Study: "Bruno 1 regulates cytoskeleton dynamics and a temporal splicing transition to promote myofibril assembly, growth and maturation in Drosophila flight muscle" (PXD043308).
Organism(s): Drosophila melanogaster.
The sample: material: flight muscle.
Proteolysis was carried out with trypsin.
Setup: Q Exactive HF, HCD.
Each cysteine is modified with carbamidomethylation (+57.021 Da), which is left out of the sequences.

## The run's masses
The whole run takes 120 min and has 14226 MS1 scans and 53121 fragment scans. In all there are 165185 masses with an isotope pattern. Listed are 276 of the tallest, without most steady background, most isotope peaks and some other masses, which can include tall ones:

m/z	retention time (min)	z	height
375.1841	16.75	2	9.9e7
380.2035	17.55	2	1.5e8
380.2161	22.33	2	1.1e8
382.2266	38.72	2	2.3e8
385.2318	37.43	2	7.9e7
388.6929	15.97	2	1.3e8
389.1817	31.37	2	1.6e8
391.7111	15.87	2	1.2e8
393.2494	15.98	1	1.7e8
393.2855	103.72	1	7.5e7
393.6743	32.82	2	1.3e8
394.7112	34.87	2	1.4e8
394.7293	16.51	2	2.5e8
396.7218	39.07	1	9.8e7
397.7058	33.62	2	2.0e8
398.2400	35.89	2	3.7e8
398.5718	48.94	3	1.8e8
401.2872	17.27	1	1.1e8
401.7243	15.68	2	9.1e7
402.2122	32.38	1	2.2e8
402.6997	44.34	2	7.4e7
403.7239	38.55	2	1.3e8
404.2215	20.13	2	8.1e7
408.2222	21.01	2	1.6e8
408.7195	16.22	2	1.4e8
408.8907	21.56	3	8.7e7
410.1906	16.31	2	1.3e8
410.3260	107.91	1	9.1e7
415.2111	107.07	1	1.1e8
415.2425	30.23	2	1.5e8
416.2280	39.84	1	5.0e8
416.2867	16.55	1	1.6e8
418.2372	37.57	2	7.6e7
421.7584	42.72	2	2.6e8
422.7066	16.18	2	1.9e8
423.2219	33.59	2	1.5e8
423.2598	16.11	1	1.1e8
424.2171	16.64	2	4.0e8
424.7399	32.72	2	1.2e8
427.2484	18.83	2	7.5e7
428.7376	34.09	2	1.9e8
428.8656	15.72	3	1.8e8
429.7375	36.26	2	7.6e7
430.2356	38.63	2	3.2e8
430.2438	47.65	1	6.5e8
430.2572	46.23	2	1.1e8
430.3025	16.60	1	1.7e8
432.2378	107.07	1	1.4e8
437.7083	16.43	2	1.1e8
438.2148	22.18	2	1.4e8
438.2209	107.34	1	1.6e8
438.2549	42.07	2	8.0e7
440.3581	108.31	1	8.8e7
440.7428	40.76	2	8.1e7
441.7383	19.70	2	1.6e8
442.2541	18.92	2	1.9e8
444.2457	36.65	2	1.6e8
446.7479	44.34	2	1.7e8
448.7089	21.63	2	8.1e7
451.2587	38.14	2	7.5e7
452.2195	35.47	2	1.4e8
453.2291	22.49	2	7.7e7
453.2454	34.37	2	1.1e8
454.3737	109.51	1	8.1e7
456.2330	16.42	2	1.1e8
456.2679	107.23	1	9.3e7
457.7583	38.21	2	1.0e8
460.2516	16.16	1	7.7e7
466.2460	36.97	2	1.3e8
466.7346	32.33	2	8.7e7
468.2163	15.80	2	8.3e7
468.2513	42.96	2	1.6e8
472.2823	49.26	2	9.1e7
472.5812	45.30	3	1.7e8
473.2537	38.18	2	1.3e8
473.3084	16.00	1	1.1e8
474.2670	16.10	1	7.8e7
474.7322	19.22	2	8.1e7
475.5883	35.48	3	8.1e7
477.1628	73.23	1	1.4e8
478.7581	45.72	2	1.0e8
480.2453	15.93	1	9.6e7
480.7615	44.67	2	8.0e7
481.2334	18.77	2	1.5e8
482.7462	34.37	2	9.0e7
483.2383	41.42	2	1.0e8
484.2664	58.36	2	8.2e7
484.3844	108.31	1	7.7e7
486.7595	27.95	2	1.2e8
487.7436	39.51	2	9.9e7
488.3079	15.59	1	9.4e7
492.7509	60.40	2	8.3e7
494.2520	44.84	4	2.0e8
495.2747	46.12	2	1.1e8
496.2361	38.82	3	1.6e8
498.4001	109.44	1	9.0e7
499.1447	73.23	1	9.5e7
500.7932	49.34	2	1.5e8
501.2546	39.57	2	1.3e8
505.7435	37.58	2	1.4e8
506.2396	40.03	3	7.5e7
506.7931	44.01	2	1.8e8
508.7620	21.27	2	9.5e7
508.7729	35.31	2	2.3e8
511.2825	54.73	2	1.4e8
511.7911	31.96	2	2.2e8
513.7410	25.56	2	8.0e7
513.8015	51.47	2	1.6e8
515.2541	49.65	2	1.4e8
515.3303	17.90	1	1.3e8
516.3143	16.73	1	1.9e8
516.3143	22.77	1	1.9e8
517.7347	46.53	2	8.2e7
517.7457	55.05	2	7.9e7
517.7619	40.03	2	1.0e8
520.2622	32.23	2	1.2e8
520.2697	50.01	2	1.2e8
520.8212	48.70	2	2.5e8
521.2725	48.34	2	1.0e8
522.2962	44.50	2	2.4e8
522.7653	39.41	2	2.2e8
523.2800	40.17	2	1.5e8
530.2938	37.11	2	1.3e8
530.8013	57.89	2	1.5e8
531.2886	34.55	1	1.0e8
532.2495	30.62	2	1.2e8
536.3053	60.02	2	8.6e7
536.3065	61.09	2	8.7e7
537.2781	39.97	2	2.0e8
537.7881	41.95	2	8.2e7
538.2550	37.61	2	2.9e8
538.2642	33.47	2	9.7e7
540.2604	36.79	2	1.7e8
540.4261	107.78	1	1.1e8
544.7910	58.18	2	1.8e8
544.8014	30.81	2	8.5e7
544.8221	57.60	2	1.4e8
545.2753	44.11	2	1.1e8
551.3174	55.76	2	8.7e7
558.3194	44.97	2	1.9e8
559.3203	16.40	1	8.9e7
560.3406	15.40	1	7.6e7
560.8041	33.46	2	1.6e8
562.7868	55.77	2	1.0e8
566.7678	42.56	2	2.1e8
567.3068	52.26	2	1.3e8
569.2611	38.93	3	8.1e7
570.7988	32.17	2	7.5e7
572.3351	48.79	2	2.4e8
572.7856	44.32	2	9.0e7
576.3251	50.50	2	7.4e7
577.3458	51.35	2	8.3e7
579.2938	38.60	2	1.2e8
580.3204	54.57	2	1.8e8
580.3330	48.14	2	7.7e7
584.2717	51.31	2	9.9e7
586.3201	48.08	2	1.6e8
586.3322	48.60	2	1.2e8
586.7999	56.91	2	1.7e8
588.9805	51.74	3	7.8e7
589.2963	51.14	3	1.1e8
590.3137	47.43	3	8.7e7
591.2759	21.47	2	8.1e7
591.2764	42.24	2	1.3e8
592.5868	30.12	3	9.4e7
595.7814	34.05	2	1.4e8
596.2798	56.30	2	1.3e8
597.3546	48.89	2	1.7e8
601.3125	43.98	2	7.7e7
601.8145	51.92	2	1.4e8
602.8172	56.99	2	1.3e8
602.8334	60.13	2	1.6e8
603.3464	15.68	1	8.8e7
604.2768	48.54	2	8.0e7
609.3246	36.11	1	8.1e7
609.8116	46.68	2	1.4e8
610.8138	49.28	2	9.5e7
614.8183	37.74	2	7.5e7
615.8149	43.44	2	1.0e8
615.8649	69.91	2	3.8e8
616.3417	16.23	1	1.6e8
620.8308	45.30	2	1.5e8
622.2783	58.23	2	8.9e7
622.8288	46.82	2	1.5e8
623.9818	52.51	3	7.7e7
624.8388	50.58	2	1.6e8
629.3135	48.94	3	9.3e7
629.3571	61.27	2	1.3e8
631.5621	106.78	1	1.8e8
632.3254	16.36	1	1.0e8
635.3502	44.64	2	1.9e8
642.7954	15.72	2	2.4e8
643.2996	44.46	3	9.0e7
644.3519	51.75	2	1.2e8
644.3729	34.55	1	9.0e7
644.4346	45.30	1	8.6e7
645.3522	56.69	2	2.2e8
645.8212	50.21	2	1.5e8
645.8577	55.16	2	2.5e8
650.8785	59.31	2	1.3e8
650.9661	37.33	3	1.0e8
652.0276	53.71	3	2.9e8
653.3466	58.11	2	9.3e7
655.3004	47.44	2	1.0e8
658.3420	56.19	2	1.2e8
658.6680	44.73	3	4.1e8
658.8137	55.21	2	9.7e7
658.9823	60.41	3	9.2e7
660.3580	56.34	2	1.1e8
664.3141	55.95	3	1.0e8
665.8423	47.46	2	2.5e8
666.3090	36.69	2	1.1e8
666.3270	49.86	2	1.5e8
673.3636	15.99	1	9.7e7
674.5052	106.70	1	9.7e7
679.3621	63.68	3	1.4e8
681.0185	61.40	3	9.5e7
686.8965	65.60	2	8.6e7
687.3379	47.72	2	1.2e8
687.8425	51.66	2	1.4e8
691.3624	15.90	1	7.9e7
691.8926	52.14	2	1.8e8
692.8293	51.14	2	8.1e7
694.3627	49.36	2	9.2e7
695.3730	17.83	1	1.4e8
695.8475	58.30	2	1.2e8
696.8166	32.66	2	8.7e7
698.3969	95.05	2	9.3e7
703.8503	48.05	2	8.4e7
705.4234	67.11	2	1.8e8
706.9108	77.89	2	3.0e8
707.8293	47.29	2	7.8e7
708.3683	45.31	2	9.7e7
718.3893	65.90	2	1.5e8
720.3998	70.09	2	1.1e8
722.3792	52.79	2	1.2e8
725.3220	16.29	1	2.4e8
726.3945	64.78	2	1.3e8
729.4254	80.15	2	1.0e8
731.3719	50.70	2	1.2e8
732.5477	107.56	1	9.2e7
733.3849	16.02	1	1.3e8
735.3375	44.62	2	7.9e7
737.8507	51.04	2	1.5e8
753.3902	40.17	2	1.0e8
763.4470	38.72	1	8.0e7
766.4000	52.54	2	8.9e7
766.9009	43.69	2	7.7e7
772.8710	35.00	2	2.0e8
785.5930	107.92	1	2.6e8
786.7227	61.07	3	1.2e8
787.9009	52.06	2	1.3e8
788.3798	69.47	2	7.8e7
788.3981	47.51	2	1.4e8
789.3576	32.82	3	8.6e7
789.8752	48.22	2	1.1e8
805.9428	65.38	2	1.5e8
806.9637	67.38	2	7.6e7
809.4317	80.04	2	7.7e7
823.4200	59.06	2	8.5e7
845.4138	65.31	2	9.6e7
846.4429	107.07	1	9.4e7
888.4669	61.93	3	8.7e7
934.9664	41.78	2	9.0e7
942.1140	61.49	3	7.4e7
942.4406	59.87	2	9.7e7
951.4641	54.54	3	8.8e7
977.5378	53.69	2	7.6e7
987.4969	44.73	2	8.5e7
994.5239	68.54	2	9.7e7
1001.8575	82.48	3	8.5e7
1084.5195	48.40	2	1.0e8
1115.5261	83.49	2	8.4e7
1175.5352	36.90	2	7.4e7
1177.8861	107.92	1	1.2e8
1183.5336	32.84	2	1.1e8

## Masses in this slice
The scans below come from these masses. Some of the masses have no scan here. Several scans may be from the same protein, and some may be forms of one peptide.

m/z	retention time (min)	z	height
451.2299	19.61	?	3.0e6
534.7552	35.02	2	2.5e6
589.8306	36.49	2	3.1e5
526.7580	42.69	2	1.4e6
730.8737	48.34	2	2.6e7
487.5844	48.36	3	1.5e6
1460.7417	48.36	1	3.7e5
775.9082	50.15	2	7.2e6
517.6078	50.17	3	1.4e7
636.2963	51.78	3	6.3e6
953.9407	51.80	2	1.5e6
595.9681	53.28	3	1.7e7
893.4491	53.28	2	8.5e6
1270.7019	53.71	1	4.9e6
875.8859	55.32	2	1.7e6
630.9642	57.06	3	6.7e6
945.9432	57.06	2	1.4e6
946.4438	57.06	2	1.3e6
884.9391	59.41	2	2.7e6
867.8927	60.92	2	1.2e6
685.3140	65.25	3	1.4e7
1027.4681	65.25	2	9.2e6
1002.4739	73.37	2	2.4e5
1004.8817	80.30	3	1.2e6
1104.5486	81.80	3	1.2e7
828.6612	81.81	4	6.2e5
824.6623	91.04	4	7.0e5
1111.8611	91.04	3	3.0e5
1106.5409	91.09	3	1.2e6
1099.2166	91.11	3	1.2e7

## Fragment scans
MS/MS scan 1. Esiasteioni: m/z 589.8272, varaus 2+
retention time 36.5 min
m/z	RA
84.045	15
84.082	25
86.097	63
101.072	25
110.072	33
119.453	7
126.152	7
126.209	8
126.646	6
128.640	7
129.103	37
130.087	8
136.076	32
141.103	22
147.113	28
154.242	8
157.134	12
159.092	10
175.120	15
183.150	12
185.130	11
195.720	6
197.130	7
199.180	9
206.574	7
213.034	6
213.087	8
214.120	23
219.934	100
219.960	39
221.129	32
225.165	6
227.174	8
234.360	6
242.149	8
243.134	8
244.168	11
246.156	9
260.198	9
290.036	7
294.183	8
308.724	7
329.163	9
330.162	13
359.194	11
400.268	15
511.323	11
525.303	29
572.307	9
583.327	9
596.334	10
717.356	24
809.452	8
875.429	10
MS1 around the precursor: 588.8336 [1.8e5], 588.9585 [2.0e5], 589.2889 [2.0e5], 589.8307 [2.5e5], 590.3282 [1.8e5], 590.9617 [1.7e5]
Peaks accounted for: nothing assigned
What it could be: not identified

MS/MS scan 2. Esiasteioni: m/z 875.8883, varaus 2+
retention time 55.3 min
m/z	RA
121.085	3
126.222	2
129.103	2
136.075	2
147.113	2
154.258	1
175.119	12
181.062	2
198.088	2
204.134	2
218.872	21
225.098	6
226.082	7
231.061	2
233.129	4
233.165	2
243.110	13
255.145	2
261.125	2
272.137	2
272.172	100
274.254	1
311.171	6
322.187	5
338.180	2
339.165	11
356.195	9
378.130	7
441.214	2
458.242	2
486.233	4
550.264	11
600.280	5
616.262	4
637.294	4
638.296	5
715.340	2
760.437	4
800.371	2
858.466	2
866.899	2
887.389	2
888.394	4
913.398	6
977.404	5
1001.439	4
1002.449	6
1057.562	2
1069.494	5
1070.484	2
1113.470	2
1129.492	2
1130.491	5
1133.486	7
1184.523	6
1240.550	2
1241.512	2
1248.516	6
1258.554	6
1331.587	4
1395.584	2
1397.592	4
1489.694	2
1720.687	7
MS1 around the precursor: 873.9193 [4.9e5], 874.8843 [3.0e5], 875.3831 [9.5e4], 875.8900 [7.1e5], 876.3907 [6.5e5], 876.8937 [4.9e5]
Peaks accounted for: y1 175.119, y2 272.172, y5 616.262, y6 715.340, y8 977.404, y10 1133.486, y11 1248.516, y12 1395.584, b2 243.110, b3 356.195, y2-NH3 255.145, y8-CH4SO 913.398, y10-CH4SO 1069.494, y11-CH4SO 1184.523, y12-CH4SO 1331.587, b2-H2O 225.098, b2-NH3 226.082, b3-H2O 338.180, b3-NH3 339.165, b4-NH3 486.233, b5-H2O 600.280, prec-H2O^2 866.899, DD internal 231.061
What it could be:
- QNLFDGVDM(+15.99)VNDDPR (prob. 99%)
Protein: Fatty acid synthase (FASN1, B7Z001)

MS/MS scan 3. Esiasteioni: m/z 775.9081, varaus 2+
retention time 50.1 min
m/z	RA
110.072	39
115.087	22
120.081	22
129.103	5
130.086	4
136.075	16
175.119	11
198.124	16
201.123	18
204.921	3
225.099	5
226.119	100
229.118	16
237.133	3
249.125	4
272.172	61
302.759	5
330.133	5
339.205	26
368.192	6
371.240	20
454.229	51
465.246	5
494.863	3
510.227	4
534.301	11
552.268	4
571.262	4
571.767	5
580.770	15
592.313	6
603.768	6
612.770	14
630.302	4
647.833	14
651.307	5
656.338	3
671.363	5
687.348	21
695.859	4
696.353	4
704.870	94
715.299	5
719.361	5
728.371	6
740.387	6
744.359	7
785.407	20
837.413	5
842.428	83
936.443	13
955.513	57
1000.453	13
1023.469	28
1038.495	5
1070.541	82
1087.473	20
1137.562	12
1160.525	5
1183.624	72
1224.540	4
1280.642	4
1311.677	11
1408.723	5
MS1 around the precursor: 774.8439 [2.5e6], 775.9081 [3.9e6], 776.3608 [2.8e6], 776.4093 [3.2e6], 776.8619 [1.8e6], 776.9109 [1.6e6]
Peaks accounted for: y1 175.119, y2 272.172, y3 371.240, y4 534.301, y5 671.363, y6 728.371, y7 785.407, y8 842.428, y9 955.513, y10 1070.541, y11 1183.624, y11^2 592.313, y12 1311.677, y12^2 656.338, y13 1408.723, y13^2 704.870, y14^2 740.387, b4 368.192, y12-NH3^2 647.833, y13-H2O^2 695.859, y13-NH3^2 696.353, a2 115.087, PQ-CO internal 198.124, LD-CO internal 201.123, PQ internal 226.119, LD internal 229.118, PQL internal 339.205, PQLD internal 454.229, immonium H 110.072, immonium Y 136.075
What it could be:
- AAPQLDLGGGHYVPR (prob. 99%)
Protein: Fatty acid synthase (FASN1, B7Z001)

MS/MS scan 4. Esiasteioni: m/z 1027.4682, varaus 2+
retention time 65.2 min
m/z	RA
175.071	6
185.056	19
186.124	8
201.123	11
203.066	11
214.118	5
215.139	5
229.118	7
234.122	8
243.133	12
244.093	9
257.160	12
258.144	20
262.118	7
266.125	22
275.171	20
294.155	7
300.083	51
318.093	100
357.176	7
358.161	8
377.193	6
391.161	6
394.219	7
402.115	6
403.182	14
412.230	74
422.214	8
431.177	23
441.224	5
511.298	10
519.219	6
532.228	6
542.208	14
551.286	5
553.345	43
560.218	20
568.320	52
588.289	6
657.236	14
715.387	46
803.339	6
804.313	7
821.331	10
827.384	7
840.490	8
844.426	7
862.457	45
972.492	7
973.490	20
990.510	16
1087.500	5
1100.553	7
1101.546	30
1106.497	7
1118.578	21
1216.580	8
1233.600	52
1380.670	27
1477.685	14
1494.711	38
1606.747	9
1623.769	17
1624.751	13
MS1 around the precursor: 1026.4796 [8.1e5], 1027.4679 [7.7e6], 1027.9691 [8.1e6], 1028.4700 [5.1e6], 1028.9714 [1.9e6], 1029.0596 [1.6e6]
Peaks accounted for: y2 275.171, y3 412.230, y4 511.298, y5 568.320, y6 715.387, y7 862.457, y8 990.510, y9 1118.578, y10 1233.600, y11 1380.670, y12 1494.711, b2 203.066, b3 318.093, b4 431.177, b5 560.218, b7 821.331, y2-H2O 257.160, y2-NH3 258.144, y3-H2O 394.219, y8-NH3 973.490, y9-NH3 1101.546, y10-NH3 1216.580, y12-NH3 1477.685, b2-H2O 185.056, b3-H2O 300.083, b5-H2O 542.208, b6-NH3 657.236, a2 175.071, a4 403.182, a5 532.228, DL-CO internal 201.123, LE-CO internal 215.139, DL internal 229.118, NF-CO internal 234.122, LE internal 243.133, EN internal 244.093, NF internal 262.118, HQ internal 266.125, GVH internal 294.155, LEN internal 357.176, DLE internal 358.161, ENF internal 391.161, GVHQ internal 422.214, FGVH internal 441.224, FDQQ internal 519.219
What it could be:
- DSDLENFDQQFFGVHQK (prob. 99%)
Protein: Fatty acid synthase (FASN1, B7Z001)

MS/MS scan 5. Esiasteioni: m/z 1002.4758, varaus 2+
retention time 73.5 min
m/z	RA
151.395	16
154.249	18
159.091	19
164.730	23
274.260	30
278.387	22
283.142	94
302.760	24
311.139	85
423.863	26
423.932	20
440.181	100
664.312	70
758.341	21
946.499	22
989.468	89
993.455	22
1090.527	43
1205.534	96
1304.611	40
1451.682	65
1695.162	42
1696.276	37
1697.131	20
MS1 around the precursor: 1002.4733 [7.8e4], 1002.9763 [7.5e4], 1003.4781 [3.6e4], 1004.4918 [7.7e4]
Peaks accounted for: y5 664.312, y8 989.468, y9 1090.527, y10 1205.534, y11 1304.611, y12 1451.682, b2 311.139, b3 440.181, a2 283.142, prec-H2O^2 993.455
What it could be:
- FYEIFVDTPLDVCETR (prob. 99%)
Protein: RE15281p (Papss-RD, C9QP52)

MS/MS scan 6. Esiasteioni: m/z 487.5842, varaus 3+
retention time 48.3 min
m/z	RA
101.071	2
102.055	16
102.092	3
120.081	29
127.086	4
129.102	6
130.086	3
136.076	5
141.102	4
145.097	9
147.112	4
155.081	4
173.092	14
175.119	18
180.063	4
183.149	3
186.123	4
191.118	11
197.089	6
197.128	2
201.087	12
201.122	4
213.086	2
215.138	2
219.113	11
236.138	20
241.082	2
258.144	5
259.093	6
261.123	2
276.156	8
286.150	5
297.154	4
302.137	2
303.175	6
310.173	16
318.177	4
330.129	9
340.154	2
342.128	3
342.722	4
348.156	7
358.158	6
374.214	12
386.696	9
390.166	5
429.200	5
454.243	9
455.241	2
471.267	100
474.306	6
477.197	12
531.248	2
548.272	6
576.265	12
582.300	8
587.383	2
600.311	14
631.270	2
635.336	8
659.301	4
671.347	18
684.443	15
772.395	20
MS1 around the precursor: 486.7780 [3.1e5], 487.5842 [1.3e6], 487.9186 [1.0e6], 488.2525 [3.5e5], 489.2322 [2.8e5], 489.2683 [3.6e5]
Peaks accounted for: y1 175.119, y2 303.175, y3 374.214, y4 471.267, y4^2 236.138, y5 600.311, y6 671.347, y7 772.395, b2 219.113, b3 348.156, b4 477.197, b5 576.265, y2-NH3 286.150, y4-NH3 454.243, y5-H2O 582.300, a2 191.118, a5 548.272, TA-CO internal 145.097, TA-H2O internal 155.081, TA internal 173.092, IT-H2O internal 197.128, AE internal 201.087, IT internal 215.138, EE-H2O internal 241.082, EE internal 259.093, PAQ internal 297.154, TAE internal 302.137, AEE internal 330.129, EEV internal 358.158, AEEV internal 429.200, immonium Q 101.071, immonium E 102.055, immonium F 120.081
What it could be:
- FAEEVITAEPAQR (prob. 99%)
Protein: Fatty acid synthase (FASN1, B7Z001)

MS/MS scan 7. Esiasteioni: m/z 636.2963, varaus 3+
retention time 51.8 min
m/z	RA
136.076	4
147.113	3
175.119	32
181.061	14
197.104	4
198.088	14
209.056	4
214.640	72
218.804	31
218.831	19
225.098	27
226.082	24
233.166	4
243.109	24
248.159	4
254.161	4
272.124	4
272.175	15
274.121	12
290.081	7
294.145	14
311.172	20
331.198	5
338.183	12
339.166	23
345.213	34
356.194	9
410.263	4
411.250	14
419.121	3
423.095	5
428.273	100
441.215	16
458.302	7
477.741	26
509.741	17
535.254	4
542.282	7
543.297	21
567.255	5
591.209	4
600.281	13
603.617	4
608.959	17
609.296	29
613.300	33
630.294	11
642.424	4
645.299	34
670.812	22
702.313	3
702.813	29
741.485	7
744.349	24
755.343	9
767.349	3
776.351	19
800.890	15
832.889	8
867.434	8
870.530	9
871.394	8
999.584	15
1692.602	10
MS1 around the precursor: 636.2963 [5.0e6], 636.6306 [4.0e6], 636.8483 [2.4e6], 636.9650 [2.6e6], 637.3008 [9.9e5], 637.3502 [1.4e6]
Relative to scan 2, the neutral mass is about 156.11 Da heavier. Shared peaks include that scan's b2, b3 and y1. Moved by the same mass: that scan's y2 to 428.273 (y3 here).
Peaks accounted for: y1 175.119, y3 428.273, y3^2 214.640, y4 543.297, y8^2 509.741, y9^2 567.255, y11^2 645.299, y12^2 702.813, y13^2 776.351, y14^2 832.889, b2 243.109, b3 356.194, y3-H2O 410.263, y3-NH3 411.250, y6-NH3 755.343, y8-CH4SO^2 477.741, y9-CH4SO^2 535.254, y11-CH4SO^2 613.300, y12-CH4SO^2 670.812, y13-CH4SO^2 744.349, y13-H2O^2 767.349, y14-CH4SO^2 800.890, b2-H2O 225.098, b2-NH3 226.082, b3-H2O 338.183, b3-NH3 339.166, b5-H2O 600.281, b8-H2O 871.394, prec-H2O^3 630.294, PR internal 254.161, DGV internal 272.124
What it could be:
- QNLFDGVDM(+15.99)VNDDPRR (prob. 99%)
Protein: Fatty acid synthase (FASN1, B7Z001)

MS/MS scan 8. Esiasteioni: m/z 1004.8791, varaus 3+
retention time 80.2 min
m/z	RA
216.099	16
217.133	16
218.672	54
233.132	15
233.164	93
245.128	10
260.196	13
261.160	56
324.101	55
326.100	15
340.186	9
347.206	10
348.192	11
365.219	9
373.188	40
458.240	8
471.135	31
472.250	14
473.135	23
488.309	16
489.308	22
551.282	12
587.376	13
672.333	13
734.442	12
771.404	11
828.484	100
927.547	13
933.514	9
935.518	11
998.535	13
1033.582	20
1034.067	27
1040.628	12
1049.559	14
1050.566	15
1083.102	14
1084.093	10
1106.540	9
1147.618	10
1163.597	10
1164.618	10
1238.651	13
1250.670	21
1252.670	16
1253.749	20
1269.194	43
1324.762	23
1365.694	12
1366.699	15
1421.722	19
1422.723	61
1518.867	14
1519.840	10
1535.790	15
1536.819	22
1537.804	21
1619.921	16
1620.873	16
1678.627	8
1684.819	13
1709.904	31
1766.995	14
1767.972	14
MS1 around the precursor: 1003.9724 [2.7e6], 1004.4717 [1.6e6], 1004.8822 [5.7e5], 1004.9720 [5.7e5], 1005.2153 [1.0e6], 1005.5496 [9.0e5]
Peaks accounted for: y2 260.196, y4 489.308, y7 828.484, y8 927.547, y9 1040.628, y11 1253.749, y12 1324.762, y14 1518.867, y15 1619.921, y16 1766.995, y17^2 933.514, y19^2 1033.582, y20^2 1083.102, y23^2 1269.194, b2 261.160, b3 348.192, b4-H2O 458.240, a2 233.164, PLE internal 340.186, QPF internal 373.188, PFQVAE internal 672.333
What it could be:
- FLSQPFQVAEVFTGHAGK(+27.99)LVPLEQTIK (prob. 90%)
Protein: ATP synthase subunit beta, mitochondrial (ATPsynbeta, Q05825)

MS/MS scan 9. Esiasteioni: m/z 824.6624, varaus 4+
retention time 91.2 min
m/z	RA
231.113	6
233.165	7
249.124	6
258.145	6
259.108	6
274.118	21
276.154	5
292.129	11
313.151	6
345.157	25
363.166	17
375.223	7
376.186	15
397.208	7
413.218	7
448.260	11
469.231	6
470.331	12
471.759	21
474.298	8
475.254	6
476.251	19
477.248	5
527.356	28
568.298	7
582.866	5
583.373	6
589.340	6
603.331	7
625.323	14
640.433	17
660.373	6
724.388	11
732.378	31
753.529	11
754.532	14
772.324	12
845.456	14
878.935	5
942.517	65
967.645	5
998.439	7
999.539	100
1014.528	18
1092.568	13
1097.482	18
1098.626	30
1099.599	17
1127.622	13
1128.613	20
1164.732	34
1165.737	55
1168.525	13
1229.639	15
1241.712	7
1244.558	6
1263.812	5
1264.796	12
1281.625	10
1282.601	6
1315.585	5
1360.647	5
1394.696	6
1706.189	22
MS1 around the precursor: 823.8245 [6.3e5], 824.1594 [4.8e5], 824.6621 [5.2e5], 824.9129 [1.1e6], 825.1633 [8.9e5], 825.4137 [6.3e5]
Peaks accounted for: y2 276.154, y3 375.223, y4 474.298, y5 603.331, y6 732.378, y7 845.456, y8 942.517, y8^2 471.759, y9 999.539, y10 1098.626, y11 1229.639, b3 292.129, b4 363.166, b5 476.251, b6 589.340, b7 660.373, b13 1360.647, b17^2 878.935, y2-H2O 258.145, y22-NH3^2 1281.625, b3-H2O 274.118, b4-H2O 345.157, PEVA internal 397.208, PIEE internal 469.231, HLPE internal 477.248, PIEEV internal 568.298
What it could be:
- GFSAILAGDYDHLPEVAFYMVGPIEEVVEK (prob. 99%)
Protein: ATP synthase subunit beta, mitochondrial (ATPsynbeta, Q05825)

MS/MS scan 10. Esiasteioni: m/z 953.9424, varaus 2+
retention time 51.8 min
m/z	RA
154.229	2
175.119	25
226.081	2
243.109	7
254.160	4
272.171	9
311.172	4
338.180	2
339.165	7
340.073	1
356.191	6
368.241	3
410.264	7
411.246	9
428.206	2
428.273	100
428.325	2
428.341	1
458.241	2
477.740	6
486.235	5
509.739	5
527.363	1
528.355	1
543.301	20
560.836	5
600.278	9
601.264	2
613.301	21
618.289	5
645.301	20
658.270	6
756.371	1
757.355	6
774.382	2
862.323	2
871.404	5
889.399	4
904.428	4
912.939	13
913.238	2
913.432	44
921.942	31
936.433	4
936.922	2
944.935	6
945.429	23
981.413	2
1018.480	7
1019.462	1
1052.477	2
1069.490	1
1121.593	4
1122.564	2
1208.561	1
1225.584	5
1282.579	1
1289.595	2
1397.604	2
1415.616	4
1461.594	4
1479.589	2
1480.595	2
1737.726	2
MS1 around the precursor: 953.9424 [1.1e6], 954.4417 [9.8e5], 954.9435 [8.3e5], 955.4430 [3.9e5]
The same neutral mass as scan 7, in a different charge state and at about the same time. The peaks in common include scan 7's b2, b3, y1, y3, y4, y8^2 and y11^2.
Peaks accounted for: y1 175.119, y3 428.273, y4 543.301, y8 1018.480, y8^2 509.739, y11 1289.595, y11^2 645.301, b2 243.109, b3 356.191, b5 618.289, b7 774.382, b8 889.399, b13 1479.589, y3-H2O 410.264, y3-NH3 411.246, y8-CH4SO^2 477.740, y11-CH4SO^2 613.301, b2-NH3 226.081, b3-H2O 338.180, b3-NH3 339.165, b4-NH3 486.235, b5-H2O 600.278, b5-NH3 601.264, b7-H2O 756.371, b7-NH3 757.355, b8-H2O 871.404, b13-CH4SO 1415.616, b13-H2O 1461.594, prec-CH4SO^2 921.942, prec-H2O^2 944.935, prec-NH3^2 945.429, PR internal 254.160, b13 isotope 1480.595
What it could be:
- QNLFDGVDM(+15.99)VNDDPRR (prob. 99%)
Protein: Fatty acid synthase (FASN1, B7Z001)

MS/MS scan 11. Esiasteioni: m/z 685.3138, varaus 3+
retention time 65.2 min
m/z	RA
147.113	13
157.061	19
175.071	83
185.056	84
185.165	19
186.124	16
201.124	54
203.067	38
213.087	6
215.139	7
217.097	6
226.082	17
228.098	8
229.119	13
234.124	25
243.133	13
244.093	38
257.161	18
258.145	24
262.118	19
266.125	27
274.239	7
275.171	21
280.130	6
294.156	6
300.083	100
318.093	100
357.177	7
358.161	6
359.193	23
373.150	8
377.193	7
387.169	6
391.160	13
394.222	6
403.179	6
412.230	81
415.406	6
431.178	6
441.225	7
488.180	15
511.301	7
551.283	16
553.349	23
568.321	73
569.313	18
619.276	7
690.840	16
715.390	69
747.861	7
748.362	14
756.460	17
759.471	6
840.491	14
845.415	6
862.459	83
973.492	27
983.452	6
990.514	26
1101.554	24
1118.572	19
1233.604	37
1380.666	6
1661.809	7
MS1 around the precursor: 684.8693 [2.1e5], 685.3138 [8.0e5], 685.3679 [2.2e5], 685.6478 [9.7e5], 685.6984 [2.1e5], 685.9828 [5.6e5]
The same neutral mass as scan 4, in a different charge state and at about the same time. Recurring here: that scan's y4, y5, y6, y7, y8, y9, y10 and y11.
Peaks accounted for: y1 147.113, y2 275.171, y3 412.230, y4 511.301, y5 568.321, y6 715.390, y7 862.459, y8 990.514, y9 1118.572, y10 1233.604, y11 1380.666, y11^2 690.840, y12^2 747.861, b2 203.067, b3 318.093, b4 431.178, y2-H2O 257.161, y2-NH3 258.145, y3-H2O 394.222, y8-NH3 973.492, y9-NH3 1101.554, b2-H2O 185.056, b3-H2O 300.083, a2 175.071, DL-CO internal 201.124, LE-CO internal 215.139, EN-H2O internal 226.082, DL internal 229.119, NF-CO internal 234.124, LE internal 243.133, EN internal 244.093, NF internal 262.118, HQ internal 266.125, GVH internal 294.156, LEN internal 357.177, DLE internal 358.161, ENF-H2O internal 373.150, ENF internal 391.160, FGVH internal 441.225
What it could be:
- DSDLENFDQQFFGVHQK (prob. 99%)
Protein: Fatty acid synthase (FASN1, B7Z001)

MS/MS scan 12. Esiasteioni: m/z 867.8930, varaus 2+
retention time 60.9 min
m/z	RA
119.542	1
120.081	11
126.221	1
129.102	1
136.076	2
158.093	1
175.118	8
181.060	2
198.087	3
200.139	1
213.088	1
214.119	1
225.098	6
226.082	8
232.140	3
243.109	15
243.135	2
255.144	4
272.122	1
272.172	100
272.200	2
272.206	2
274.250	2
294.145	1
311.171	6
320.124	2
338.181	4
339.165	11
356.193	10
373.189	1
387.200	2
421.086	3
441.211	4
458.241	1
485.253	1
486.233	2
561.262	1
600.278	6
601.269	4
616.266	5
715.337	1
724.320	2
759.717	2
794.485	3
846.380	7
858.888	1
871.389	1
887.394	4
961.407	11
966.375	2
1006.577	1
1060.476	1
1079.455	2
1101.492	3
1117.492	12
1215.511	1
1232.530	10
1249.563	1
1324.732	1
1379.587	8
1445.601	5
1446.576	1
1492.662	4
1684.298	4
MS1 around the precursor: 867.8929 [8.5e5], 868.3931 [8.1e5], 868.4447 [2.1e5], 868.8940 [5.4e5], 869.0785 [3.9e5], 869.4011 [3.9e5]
Against scan 2, this peptide measures about 15.99 Da lighter. The peaks in common include that scan's b2, b3, y1, y2, y5 and y6. Shifted by that mass: that scan's y8 to 961.407, y10 to 1117.492, y11 to 1232.530, y12 to 1379.587.
Peaks accounted for: y1 175.118, y2 272.172, y3 387.200, y5 616.266, y6 715.337, y7 846.380, y8 961.407, y9 1060.476, y10 1117.492, y11 1232.530, y12 1379.587, y13 1492.662, b2 243.109, b3 356.193, y1-NH3 158.093, y2-NH3 255.144, y11-NH3 1215.511, b2-H2O 225.098, b2-NH3 226.082, b3-H2O 338.181, b3-NH3 339.165, b4-H2O 485.253, b4-NH3 486.233, b5-H2O 600.278, b5-NH3 601.269, b8-H2O 871.389, b10-H2O 1101.492, b13-H2O 1445.601, b13-NH3 1446.576, prec-H2O^2 858.888, DP internal 213.088, VN internal 214.119, DGV internal 272.122, FDG internal 320.124, immonium F 120.081
What it could be:
- QNLFDGVDMVNDDPR (prob. 99%)
Protein: Fatty acid synthase (FASN1, B7Z001)

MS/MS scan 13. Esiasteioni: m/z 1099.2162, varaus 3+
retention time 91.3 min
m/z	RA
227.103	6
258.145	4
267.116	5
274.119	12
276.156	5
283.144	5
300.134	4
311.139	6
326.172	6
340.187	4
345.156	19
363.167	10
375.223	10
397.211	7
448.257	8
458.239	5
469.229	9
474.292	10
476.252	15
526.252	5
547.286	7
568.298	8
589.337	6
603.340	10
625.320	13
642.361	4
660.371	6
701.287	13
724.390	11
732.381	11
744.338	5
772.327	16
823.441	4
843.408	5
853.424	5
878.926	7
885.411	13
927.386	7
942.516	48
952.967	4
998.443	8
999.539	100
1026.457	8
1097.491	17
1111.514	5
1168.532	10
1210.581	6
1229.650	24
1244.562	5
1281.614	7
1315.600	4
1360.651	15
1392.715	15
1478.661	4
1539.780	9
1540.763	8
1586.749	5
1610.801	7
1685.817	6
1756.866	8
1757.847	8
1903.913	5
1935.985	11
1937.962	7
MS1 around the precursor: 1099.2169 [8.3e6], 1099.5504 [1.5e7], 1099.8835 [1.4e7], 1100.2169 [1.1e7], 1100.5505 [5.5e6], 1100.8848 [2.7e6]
Same neutral mass as scan 9, in a different charge state and at about the same time. Recurring here: scan 9's y2, y3, y4, y5, y6, y8, y9 and y11.
Peaks accounted for: y2 276.156, y3 375.223, y4 474.292, y5 603.340, y6 732.381, y8 942.516, y9 999.539, y11 1229.650, y12 1392.715, y13 1539.780, y14 1610.801, y17 1935.985, b4 363.167, b5 476.252, b6 589.337, b7 660.371, b13 1360.651, b15 1586.749, b16 1685.817, b16^2 843.408, b17 1756.866, b17^2 878.926, b18 1903.913, y2-H2O 258.145, y22-NH3^2 1281.614, b3-H2O 274.119, b4-H2O 345.156, b5-H2O 458.239, b7-H2O 642.361, a5 448.257, PE internal 227.103, FY-CO internal 283.144, FY internal 311.139, PEV internal 326.172, LPE internal 340.187, PEVA internal 397.211, PIEE internal 469.229, PIEEV internal 568.298
What it could be:
- GFSAILAGDYDHLPEVAFYMVGPIEEVVEK (prob. 99%)
Protein: ATP synthase subunit beta, mitochondrial (ATPsynbeta, Q05825)

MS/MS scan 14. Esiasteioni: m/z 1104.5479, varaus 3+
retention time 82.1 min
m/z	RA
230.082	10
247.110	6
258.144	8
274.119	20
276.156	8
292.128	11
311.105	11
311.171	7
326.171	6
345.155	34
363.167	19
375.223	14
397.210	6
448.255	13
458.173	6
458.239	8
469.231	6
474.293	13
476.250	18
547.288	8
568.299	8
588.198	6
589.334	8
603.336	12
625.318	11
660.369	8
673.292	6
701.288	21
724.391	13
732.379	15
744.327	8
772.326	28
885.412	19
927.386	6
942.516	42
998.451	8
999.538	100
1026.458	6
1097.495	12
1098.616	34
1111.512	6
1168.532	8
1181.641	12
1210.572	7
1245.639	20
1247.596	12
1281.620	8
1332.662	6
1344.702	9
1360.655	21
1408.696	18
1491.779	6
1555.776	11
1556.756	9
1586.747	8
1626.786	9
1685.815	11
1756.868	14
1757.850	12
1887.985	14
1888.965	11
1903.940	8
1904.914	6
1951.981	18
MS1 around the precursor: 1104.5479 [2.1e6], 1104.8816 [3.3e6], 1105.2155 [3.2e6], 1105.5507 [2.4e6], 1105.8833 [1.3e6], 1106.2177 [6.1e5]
Against scan 13, this peptide measures about 16.00 Da heavier. Recurring here: scan 13's b18, y2, y3, y4, y5, y6, y8 and y9. Shifted by that mass: that scan's y11 to 1245.639, y12 to 1408.696, y13 to 1555.776, y17 to 1951.981.
Peaks accounted for: y2 276.156, y3 375.223, y4 474.293, y5 603.336, y6 732.379, y8 942.516, y9 999.538, y10 1098.616, y11 1245.639, y12 1408.696, y13 1555.776, y17 1951.981, b3 292.128, b4 363.167, b5 476.250, b6 589.334, b7 660.369, b13 1360.655, b15 1586.747, b16 1685.815, b17 1756.868, b18 1903.940, y2-H2O 258.144, y11-CH4SO 1181.641, y12-CH4SO 1344.702, y13-CH4SO 1491.779, y17-CH4SO 1887.985, b3-H2O 274.119, b4-H2O 345.155, b5-H2O 458.239, b24-H2O^2 1281.620, a5 448.255, a13 1332.662, M(+15.99)V internal 247.110, YM(+15.99) internal 311.105, PEV internal 326.171, PEVA internal 397.210, FYM(+15.99) internal 458.173, PIEE internal 469.231, PIEEV internal 568.299
What it could be:
- GFSAILAGDYDHLPEVAFYM(+15.99)VGPIEEVVEK (prob. 99%)
Protein: ATP synthase subunit beta, mitochondrial (ATPsynbeta, Q05825)

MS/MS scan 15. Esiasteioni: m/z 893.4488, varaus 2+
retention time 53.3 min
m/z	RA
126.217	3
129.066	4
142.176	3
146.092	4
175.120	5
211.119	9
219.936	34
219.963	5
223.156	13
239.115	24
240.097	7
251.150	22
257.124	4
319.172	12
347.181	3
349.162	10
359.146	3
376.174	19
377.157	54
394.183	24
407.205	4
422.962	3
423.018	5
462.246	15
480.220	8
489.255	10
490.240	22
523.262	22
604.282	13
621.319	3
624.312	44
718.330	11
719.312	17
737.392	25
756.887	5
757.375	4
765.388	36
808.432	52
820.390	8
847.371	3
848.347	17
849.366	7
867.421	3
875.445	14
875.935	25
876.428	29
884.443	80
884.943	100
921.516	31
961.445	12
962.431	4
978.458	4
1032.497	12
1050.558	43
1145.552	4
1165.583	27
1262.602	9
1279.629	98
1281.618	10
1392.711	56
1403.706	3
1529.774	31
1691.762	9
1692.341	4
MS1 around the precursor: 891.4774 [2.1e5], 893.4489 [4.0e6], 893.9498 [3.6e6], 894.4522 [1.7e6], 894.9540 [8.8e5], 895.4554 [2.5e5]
Peaks accounted for: y1 175.120, y3 319.172, y5 523.262, y6 624.312, y7 737.392, y8 808.432, y9 921.516, y10 1050.558, y11 1165.583, y12 1279.629, y13 1392.711, y14 1529.774, y14^2 765.388, b2 257.124, b3 394.183, b8 978.458, y12-NH3 1262.602, b2-H2O 239.115, b2-NH3 240.097, b3-H2O 376.174, b3-NH3 377.157, b4-H2O 489.255, b4-NH3 490.240, b5-NH3 604.282, b6-H2O 718.330, b6-NH3 719.312, b7-H2O 847.371, b7-NH3 848.347, b8-NH3 961.445, b10-NH3 1145.552, prec-H2O^2 884.443, prec-NH3^2 884.943, HL-CO internal 223.156, HL internal 251.150, HLND internal 480.220
What it could be:
- QQHLNDEIAITGFSGR (prob. 99%)
Protein: Fatty acid synthase (FASN1, B7Z001)

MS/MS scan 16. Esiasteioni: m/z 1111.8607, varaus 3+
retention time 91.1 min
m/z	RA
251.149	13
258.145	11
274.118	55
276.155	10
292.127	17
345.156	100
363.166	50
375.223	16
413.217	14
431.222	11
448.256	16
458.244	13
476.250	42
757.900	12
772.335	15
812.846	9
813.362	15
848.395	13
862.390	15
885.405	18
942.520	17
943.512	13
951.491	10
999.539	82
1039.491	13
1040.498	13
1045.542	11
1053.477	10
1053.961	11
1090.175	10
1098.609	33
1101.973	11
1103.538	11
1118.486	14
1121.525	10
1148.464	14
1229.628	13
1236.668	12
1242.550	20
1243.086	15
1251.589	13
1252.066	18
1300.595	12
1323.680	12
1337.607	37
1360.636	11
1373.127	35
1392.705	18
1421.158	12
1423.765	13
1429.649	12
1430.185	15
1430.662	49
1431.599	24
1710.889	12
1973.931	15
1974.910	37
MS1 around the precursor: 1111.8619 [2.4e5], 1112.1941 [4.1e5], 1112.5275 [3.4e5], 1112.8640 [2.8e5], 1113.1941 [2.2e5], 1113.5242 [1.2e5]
Relative to scan 13, the neutral mass is about 37.93 Da heavier. Shared peaks include scan 13's b5, b13, y2, y3, y8, y9, y11 and y12. Moved by the same mass, divided by the ion's charge: scan 13's b16^2 to 862.390, y17 to 1973.931.
Peaks accounted for: y2 276.155, y3 375.223, y8 942.520, y9 999.539, y10 1098.609, y11 1229.628, y12 1392.705, y17 1973.931, y21^2 1251.589, y23^2 1337.607, y24^2 1373.127, y25^2 1429.649, b3 292.127, b4 363.166, b5 476.250, b13 1360.636, b15^2 812.846, b16^2 862.390, b20^2 1118.486, b26^2 1430.662, y2-H2O 258.145, y19-H2O^2 1103.538, y21-NH3^2 1243.086, y22-NH3^2 1300.595, y25-NH3^2 1421.158, b3-H2O 274.118, b4-H2O 345.156, b5-H2O 458.244, a5 448.256, HL internal 251.149
What it could be:
- GFSAILAGDYDHLPEVAFYMVGPIEEVVEK with a calcium ion in place of two protons (+37.947 Da) (unlocalised) (prob. 90%)
Protein: ATP synthase subunit beta, mitochondrial (ATPsynbeta, Q05825)

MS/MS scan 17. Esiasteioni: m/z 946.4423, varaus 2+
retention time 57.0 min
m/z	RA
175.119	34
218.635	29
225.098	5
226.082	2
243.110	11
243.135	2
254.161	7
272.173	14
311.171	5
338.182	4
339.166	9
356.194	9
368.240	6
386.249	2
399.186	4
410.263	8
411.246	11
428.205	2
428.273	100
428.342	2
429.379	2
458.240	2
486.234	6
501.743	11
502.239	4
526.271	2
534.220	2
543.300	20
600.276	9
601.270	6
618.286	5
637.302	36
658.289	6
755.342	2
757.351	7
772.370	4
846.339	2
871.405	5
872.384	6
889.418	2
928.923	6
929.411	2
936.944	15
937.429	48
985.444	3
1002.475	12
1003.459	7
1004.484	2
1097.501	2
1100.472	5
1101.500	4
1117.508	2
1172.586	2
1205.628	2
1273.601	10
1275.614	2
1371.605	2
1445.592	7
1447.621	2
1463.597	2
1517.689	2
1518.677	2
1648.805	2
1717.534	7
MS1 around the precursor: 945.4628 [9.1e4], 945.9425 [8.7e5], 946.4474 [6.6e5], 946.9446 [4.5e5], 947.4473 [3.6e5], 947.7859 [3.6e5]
Peaks accounted for: y1 175.119, y3 428.273, y4 543.300, y6 772.370, y8 1002.475, y8^2 501.743, y9 1117.508, y11 1273.601, y11^2 637.302, b2 243.110, b3 356.194, b5 618.286, b8 889.418, b13 1463.597, y3-H2O 410.263, y3-NH3 411.246, y4-NH3 526.271, y6-NH3 755.342, y8-NH3 985.444, y9-NH3 1100.472, y12-NH3 1371.605, y13-H2O 1517.689, y13-NH3 1518.677, b2-H2O 225.098, b2-NH3 226.082, b3-H2O 338.182, b3-NH3 339.166, b4-NH3 486.234, b5-H2O 600.276, b5-NH3 601.270, b6-NH3 658.289, b7-NH3 757.351, b8-H2O 871.405, b8-NH3 872.384, b10-H2O 1101.500, b13-H2O 1445.592, prec-H2O^2 936.944, prec-NH3^2 937.429, PR internal 254.161
What it could be:
- QNLFDGVDMVNDDPRR as its M+1 isotope (prob. 99%)
Protein: Fatty acid synthase (FASN1, B7Z001)

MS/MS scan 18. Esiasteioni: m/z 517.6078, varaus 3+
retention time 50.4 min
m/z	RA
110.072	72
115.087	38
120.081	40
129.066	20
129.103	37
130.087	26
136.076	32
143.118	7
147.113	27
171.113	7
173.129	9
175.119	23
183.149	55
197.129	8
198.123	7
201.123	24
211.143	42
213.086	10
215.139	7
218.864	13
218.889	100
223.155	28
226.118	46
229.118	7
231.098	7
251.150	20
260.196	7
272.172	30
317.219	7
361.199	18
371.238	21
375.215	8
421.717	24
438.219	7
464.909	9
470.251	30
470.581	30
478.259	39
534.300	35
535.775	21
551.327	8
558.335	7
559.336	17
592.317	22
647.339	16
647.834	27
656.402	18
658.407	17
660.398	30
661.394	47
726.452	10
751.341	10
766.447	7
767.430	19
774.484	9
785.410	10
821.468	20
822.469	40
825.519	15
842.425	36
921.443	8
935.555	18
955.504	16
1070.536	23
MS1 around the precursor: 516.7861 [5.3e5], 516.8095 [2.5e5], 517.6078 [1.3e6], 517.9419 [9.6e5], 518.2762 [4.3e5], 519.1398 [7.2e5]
The same neutral mass as scan 3, at another charge and at about the same time. The peaks in common include scan 3's y2, y3, y4, y7, y8, y9, y10 and y11^2.
Peaks accounted for: y1 175.119, y2 272.172, y3 371.238, y4 534.300, y7 785.410, y8 842.425, y8^2 421.717, y9 955.504, y9^2 478.259, y10 1070.536, y10^2 535.775, y11^2 592.317, y13^3 470.251, y12-H2O^2 647.339, y12-NH3^2 647.834, a2 115.087, immonium H 110.072, immonium Y 136.076, y13^3 isotope 470.581
What it could be:
- AAPQLDLGGGHYVPR (prob. 99%)
Protein: Fatty acid synthase (FASN1, B7Z001)

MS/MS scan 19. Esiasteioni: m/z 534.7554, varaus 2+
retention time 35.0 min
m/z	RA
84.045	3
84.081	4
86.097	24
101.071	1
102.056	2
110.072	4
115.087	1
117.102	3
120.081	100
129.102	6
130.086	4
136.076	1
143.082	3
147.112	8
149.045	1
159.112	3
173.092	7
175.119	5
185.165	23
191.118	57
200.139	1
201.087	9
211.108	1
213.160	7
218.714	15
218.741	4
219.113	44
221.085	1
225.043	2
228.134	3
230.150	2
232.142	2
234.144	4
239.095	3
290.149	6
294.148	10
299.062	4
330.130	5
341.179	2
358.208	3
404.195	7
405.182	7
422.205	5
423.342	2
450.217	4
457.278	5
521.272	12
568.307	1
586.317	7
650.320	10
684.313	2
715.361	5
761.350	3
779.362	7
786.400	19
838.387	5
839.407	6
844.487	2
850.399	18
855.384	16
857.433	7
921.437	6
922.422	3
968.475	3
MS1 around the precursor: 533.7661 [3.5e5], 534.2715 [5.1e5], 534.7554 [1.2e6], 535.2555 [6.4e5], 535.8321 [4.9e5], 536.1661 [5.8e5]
Peaks accounted for: y1 147.112, y2 294.148, y3 422.205, y4 521.272, y5 650.320, y6 779.362, y7 850.399, y8 921.437, b2 219.113, b3 290.149, y1-H2O 129.102, y1-NH3 130.086, y2-CH4SO 230.150, y3-CH4SO 358.208, y3-H2O 404.195, y3-NH3 405.182, y4-CH4SO 457.278, y5-CH4SO 586.317, y6-CH4SO 715.361, y6-H2O 761.350, y7-CH4SO 786.400, y8-CH4SO 857.433, a2 191.118, AA-CO internal 115.087, AA internal 143.082, AE-CO internal 173.092, VQ-CO internal 200.139, AE internal 201.087, VQ internal 228.134, AEE internal 330.130, immonium E-H2O 84.045, immonium K-NH3 84.081, immonium Q 101.071, immonium E 102.056, immonium F 120.081
What it could be:
- FAAEEVQM(+15.99)K (prob. 99%)
Protein: IP01824p (Tsp42Ek, A1Z6U3)

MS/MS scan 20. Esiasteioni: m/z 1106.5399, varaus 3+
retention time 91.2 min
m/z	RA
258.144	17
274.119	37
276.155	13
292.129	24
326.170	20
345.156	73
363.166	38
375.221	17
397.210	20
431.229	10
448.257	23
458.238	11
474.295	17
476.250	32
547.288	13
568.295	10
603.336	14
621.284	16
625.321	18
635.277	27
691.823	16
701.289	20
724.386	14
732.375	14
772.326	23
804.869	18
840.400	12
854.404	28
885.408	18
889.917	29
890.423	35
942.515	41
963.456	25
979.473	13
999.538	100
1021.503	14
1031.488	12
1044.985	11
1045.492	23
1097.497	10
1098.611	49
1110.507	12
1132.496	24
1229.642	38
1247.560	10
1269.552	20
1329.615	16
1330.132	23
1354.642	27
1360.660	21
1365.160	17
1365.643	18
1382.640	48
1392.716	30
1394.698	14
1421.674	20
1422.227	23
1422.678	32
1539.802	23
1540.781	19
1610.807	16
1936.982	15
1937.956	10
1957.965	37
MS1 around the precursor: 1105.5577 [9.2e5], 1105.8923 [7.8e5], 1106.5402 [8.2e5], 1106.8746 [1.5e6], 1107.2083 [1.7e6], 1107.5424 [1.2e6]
Compared with scan 13, this peptide measures about 21.97 Da heavier. The peaks in common include that scan's y5, y6, y8, y9, y11, y12, y13 and y14. Shifted by that mass, divided by the ion's charge: scan 13's b16^2 to 854.404, b17^2 to 889.917, y17 to 1957.965.
Peaks accounted for: y2 276.155, y3 375.221, y4 474.295, y5 603.336, y6 732.375, y8 942.515, y9 999.538, y10 1098.611, y11 1229.642, y12 1392.716, y13 1539.802, y14 1610.807, y17 1957.965, y17^2 979.473, y23^2 1329.615, y24^2 1365.160, y25^2 1421.674, b3 292.129, b4 363.166, b5 476.250, b11 1110.507, b12 1247.560, b13 1360.660, b15^2 804.869, b16^2 854.404, b17^2 889.917, b18^2 963.456, b19^2 1044.985, b26^2 1422.678, y2-H2O 258.144, b3-H2O 274.119, b4-H2O 345.156, b5-H2O 458.238, a5 448.257, GPIE internal 397.210, PIEEV internal 568.295, b17^2 isotope 890.423, b19^2 isotope 1045.492
What it could be:
- GFSAILAGDYDHLPEVAFYMVGPIEEVVEK plus a sodium ion in place of a proton (+21.982 Da), site not determined (prob. 90%)
Protein: ATP synthase subunit beta, mitochondrial (ATPsynbeta, Q05825)

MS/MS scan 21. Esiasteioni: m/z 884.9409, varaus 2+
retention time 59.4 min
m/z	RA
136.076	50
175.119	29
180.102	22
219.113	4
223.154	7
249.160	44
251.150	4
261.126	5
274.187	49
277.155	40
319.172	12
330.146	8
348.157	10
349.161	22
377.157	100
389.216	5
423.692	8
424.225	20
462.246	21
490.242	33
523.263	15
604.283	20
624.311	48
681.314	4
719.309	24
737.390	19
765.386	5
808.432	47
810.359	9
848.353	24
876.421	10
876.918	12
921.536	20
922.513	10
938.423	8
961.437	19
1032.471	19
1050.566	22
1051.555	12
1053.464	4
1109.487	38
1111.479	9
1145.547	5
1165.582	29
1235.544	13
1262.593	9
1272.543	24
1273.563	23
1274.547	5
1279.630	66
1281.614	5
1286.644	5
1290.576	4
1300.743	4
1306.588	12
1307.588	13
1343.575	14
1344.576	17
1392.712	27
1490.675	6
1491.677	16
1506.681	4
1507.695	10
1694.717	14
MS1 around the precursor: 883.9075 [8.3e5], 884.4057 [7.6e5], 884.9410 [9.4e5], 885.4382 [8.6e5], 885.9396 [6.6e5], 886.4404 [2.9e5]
Compared with scan 15, the neutral mass is about 17.02 Da lighter. Shared peaks include that scan's y6, y7, y8, y10, y11, y12, y13 and y14^2. Shifted by that mass: scan 15's b3 to 377.157, b8 to 961.437.
Peaks accounted for: y1 175.119, y3 319.172, y5 523.263, y6 624.311, y7 737.390, y8 808.432, y10 1050.566, y11 1165.582, y12 1279.630, y13 1392.712, y14^2 765.386, b3 377.157, b4 490.242, b5 604.283, b6 719.309, b7 848.353, b8 961.437, b9 1032.471, b10 1145.547, y12-NH3 1262.593, a3 349.161, a4 462.246, prec-NH3^2 876.421, HL-CO internal 223.154, HL internal 251.150, prec-NH3^2 isotope 876.918
What it could be:
- (-17.03)-QQHLNDEIAITGFSGR (prob. 90%)
Protein: Fatty acid synthase (FASN1, B7Z001)
Likely co-fragmented peptide: YLFAYGNQEYEDVR, 2+, precursor 883.90. Ions: y2 274.187, b2 277.155, y3 389.216, b3 424.225, y6 810.359, y7 938.423, y9 1109.487, y10 1272.543

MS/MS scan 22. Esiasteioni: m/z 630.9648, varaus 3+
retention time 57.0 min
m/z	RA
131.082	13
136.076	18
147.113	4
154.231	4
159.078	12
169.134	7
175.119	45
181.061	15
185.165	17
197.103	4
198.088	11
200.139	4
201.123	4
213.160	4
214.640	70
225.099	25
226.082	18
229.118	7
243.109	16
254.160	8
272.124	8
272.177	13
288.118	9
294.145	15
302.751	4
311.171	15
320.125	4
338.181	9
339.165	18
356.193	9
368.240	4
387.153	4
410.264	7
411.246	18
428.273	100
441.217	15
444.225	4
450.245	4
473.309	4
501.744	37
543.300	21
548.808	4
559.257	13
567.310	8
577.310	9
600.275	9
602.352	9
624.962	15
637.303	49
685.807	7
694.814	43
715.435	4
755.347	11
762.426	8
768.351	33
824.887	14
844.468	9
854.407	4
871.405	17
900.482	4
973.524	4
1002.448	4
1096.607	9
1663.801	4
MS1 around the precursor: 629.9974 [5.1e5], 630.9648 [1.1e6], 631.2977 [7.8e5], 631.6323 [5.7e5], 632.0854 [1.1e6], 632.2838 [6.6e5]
Compared with scan 7, this peptide measures about 15.99 Da lighter. Shared peaks include that scan's b2, b3, y1, y3, y3^2 and y4. Shifted by that mass, divided by the ion's charge: that scan's y8^2 to 501.744, y9^2 to 559.257, y11^2 to 637.303, y12^2 to 694.814, y13^2 to 768.351.
Peaks accounted for: y1 175.119, y3 428.273, y3^2 214.640, y4 543.300, y8^2 501.744, y9^2 559.257, y11^2 637.303, y12^2 694.814, y13^2 768.351, y14^2 824.887, b2 243.109, b3 356.193, y3-H2O 410.264, y3-NH3 411.246, y6-NH3 755.347, y7-NH3 854.407, y12-H2O^2 685.807, b2-H2O 225.099, b2-NH3 226.082, b3-H2O 338.181, b3-NH3 339.165, b5-H2O 600.275, prec-H2O^3 624.962, PR internal 254.160, DGV internal 272.124, FDG internal 320.125, DGVD internal 387.153
What it could be:
- QNLFDGVDMVNDDPRR (prob. 99%)
Protein: Fatty acid synthase (FASN1, B7Z001)

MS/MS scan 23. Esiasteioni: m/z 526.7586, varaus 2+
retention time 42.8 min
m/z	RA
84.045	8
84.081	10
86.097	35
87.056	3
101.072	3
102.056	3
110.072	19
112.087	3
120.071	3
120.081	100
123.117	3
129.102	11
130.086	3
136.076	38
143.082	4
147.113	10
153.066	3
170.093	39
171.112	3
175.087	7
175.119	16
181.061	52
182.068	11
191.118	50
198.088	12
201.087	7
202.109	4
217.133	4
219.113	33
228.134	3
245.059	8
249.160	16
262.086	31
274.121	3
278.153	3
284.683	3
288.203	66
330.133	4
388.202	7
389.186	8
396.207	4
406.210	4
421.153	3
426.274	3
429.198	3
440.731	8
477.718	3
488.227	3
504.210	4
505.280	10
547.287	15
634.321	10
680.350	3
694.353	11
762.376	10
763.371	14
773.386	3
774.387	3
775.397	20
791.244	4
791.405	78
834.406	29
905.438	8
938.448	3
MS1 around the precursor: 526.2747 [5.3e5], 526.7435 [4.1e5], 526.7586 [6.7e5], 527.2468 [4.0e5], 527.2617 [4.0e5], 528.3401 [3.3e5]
Against scan 19, this peptide measures about 15.99 Da lighter. Recurring here: scan 19's b2 and y1. Moved by the same mass: that scan's y2 to 278.153, y3 to 406.210, y4 to 505.280, y5 to 634.321, y6 to 763.371.
Peaks accounted for: y1 147.113, y2 278.153, y3 406.210, y4 505.280, y5 634.321, y6 763.371, y7 834.406, y8 905.438, b2 219.113, y1-H2O 129.102, y1-NH3 130.086, y3-H2O 388.202, y3-NH3 389.186, a2 191.118, AEEV internal 429.198, immonium E-H2O 84.045, immonium K-NH3 84.081, immonium Q 101.072, immonium E 102.056, immonium F 120.081
What it could be:
- FAAEEVQMK (prob. 99%)
Protein: IP01824p (Tsp42Ek, A1Z6U3)

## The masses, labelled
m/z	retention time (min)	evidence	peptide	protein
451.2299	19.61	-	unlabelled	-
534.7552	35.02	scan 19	FAAEEVQM(+15.99)K	Tsp42Ek
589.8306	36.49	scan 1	unlabelled	-
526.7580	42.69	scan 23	FAAEEVQMK	Tsp42Ek
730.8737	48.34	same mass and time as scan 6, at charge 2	FAEEVITAEPAQR	FASN1
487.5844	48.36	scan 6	FAEEVITAEPAQR	FASN1
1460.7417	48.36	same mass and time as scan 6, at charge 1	FAEEVITAEPAQR	FASN1
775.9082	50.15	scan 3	AAPQLDLGGGHYVPR	FASN1
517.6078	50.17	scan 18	AAPQLDLGGGHYVPR	FASN1
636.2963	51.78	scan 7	QNLFDGVDM(+15.99)VNDDPRR	FASN1
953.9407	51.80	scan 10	QNLFDGVDM(+15.99)VNDDPRR	FASN1
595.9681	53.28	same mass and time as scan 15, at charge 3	QQHLNDEIAITGFSGR	FASN1
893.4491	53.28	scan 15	QQHLNDEIAITGFSGR	FASN1
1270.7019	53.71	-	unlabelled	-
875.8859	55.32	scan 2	QNLFDGVDM(+15.99)VNDDPR	FASN1
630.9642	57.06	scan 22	QNLFDGVDMVNDDPRR	FASN1
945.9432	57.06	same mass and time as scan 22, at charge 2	QNLFDGVDMVNDDPRR	FASN1
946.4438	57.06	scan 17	QNLFDGVDMVNDDPRR as its M+1 isotope	FASN1
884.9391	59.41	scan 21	(-17.03)-QQHLNDEIAITGFSGR	FASN1
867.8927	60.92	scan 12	QNLFDGVDMVNDDPR	FASN1
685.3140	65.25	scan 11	DSDLENFDQQFFGVHQK	FASN1
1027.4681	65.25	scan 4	DSDLENFDQQFFGVHQK	FASN1
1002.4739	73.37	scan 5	FYEIFVDTPLDVCETR	Papss-RD
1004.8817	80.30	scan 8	FLSQPFQVAEVFTGHAGK(+27.99)LVPLEQTIK	ATPsynbeta
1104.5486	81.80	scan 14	GFSAILAGDYDHLPEVAFYM(+15.99)VGPIEEVVEK	ATPsynbeta
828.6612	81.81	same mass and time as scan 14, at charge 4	GFSAILAGDYDHLPEVAFYM(+15.99)VGPIEEVVEK	ATPsynbeta
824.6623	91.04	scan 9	GFSAILAGDYDHLPEVAFYMVGPIEEVVEK	ATPsynbeta
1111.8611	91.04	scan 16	GFSAILAGDYDHLPEVAFYMVGPIEEVVEK plus a calcium ion in place of two protons (+37.947 Da), site not determined	ATPsynbeta
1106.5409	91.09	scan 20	GFSAILAGDYDHLPEVAFYMVGPIEEVVEK and a sodium ion in place of a proton (+21.982 Da), position not fixed by the fragments	ATPsynbeta
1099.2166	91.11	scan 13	GFSAILAGDYDHLPEVAFYMVGPIEEVVEK	ATPsynbeta

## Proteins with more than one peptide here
- Scans 2, 3, 4, 6, 7, 10, 11, 12, 15, 17, 18, 21 and 22: 6 peptides of Fatty acid synthase (FASN1, B7Z001). These scans cover residues 107-150, 162-177 and 194-210 of its 2540 residues.
- Scans 8, 9, 13, 14, 16 and 20: 2 peptides of ATP synthase subunit beta, mitochondrial (ATPsynbeta, Q05825). These scans cover residues 440-496 of its 505 residues.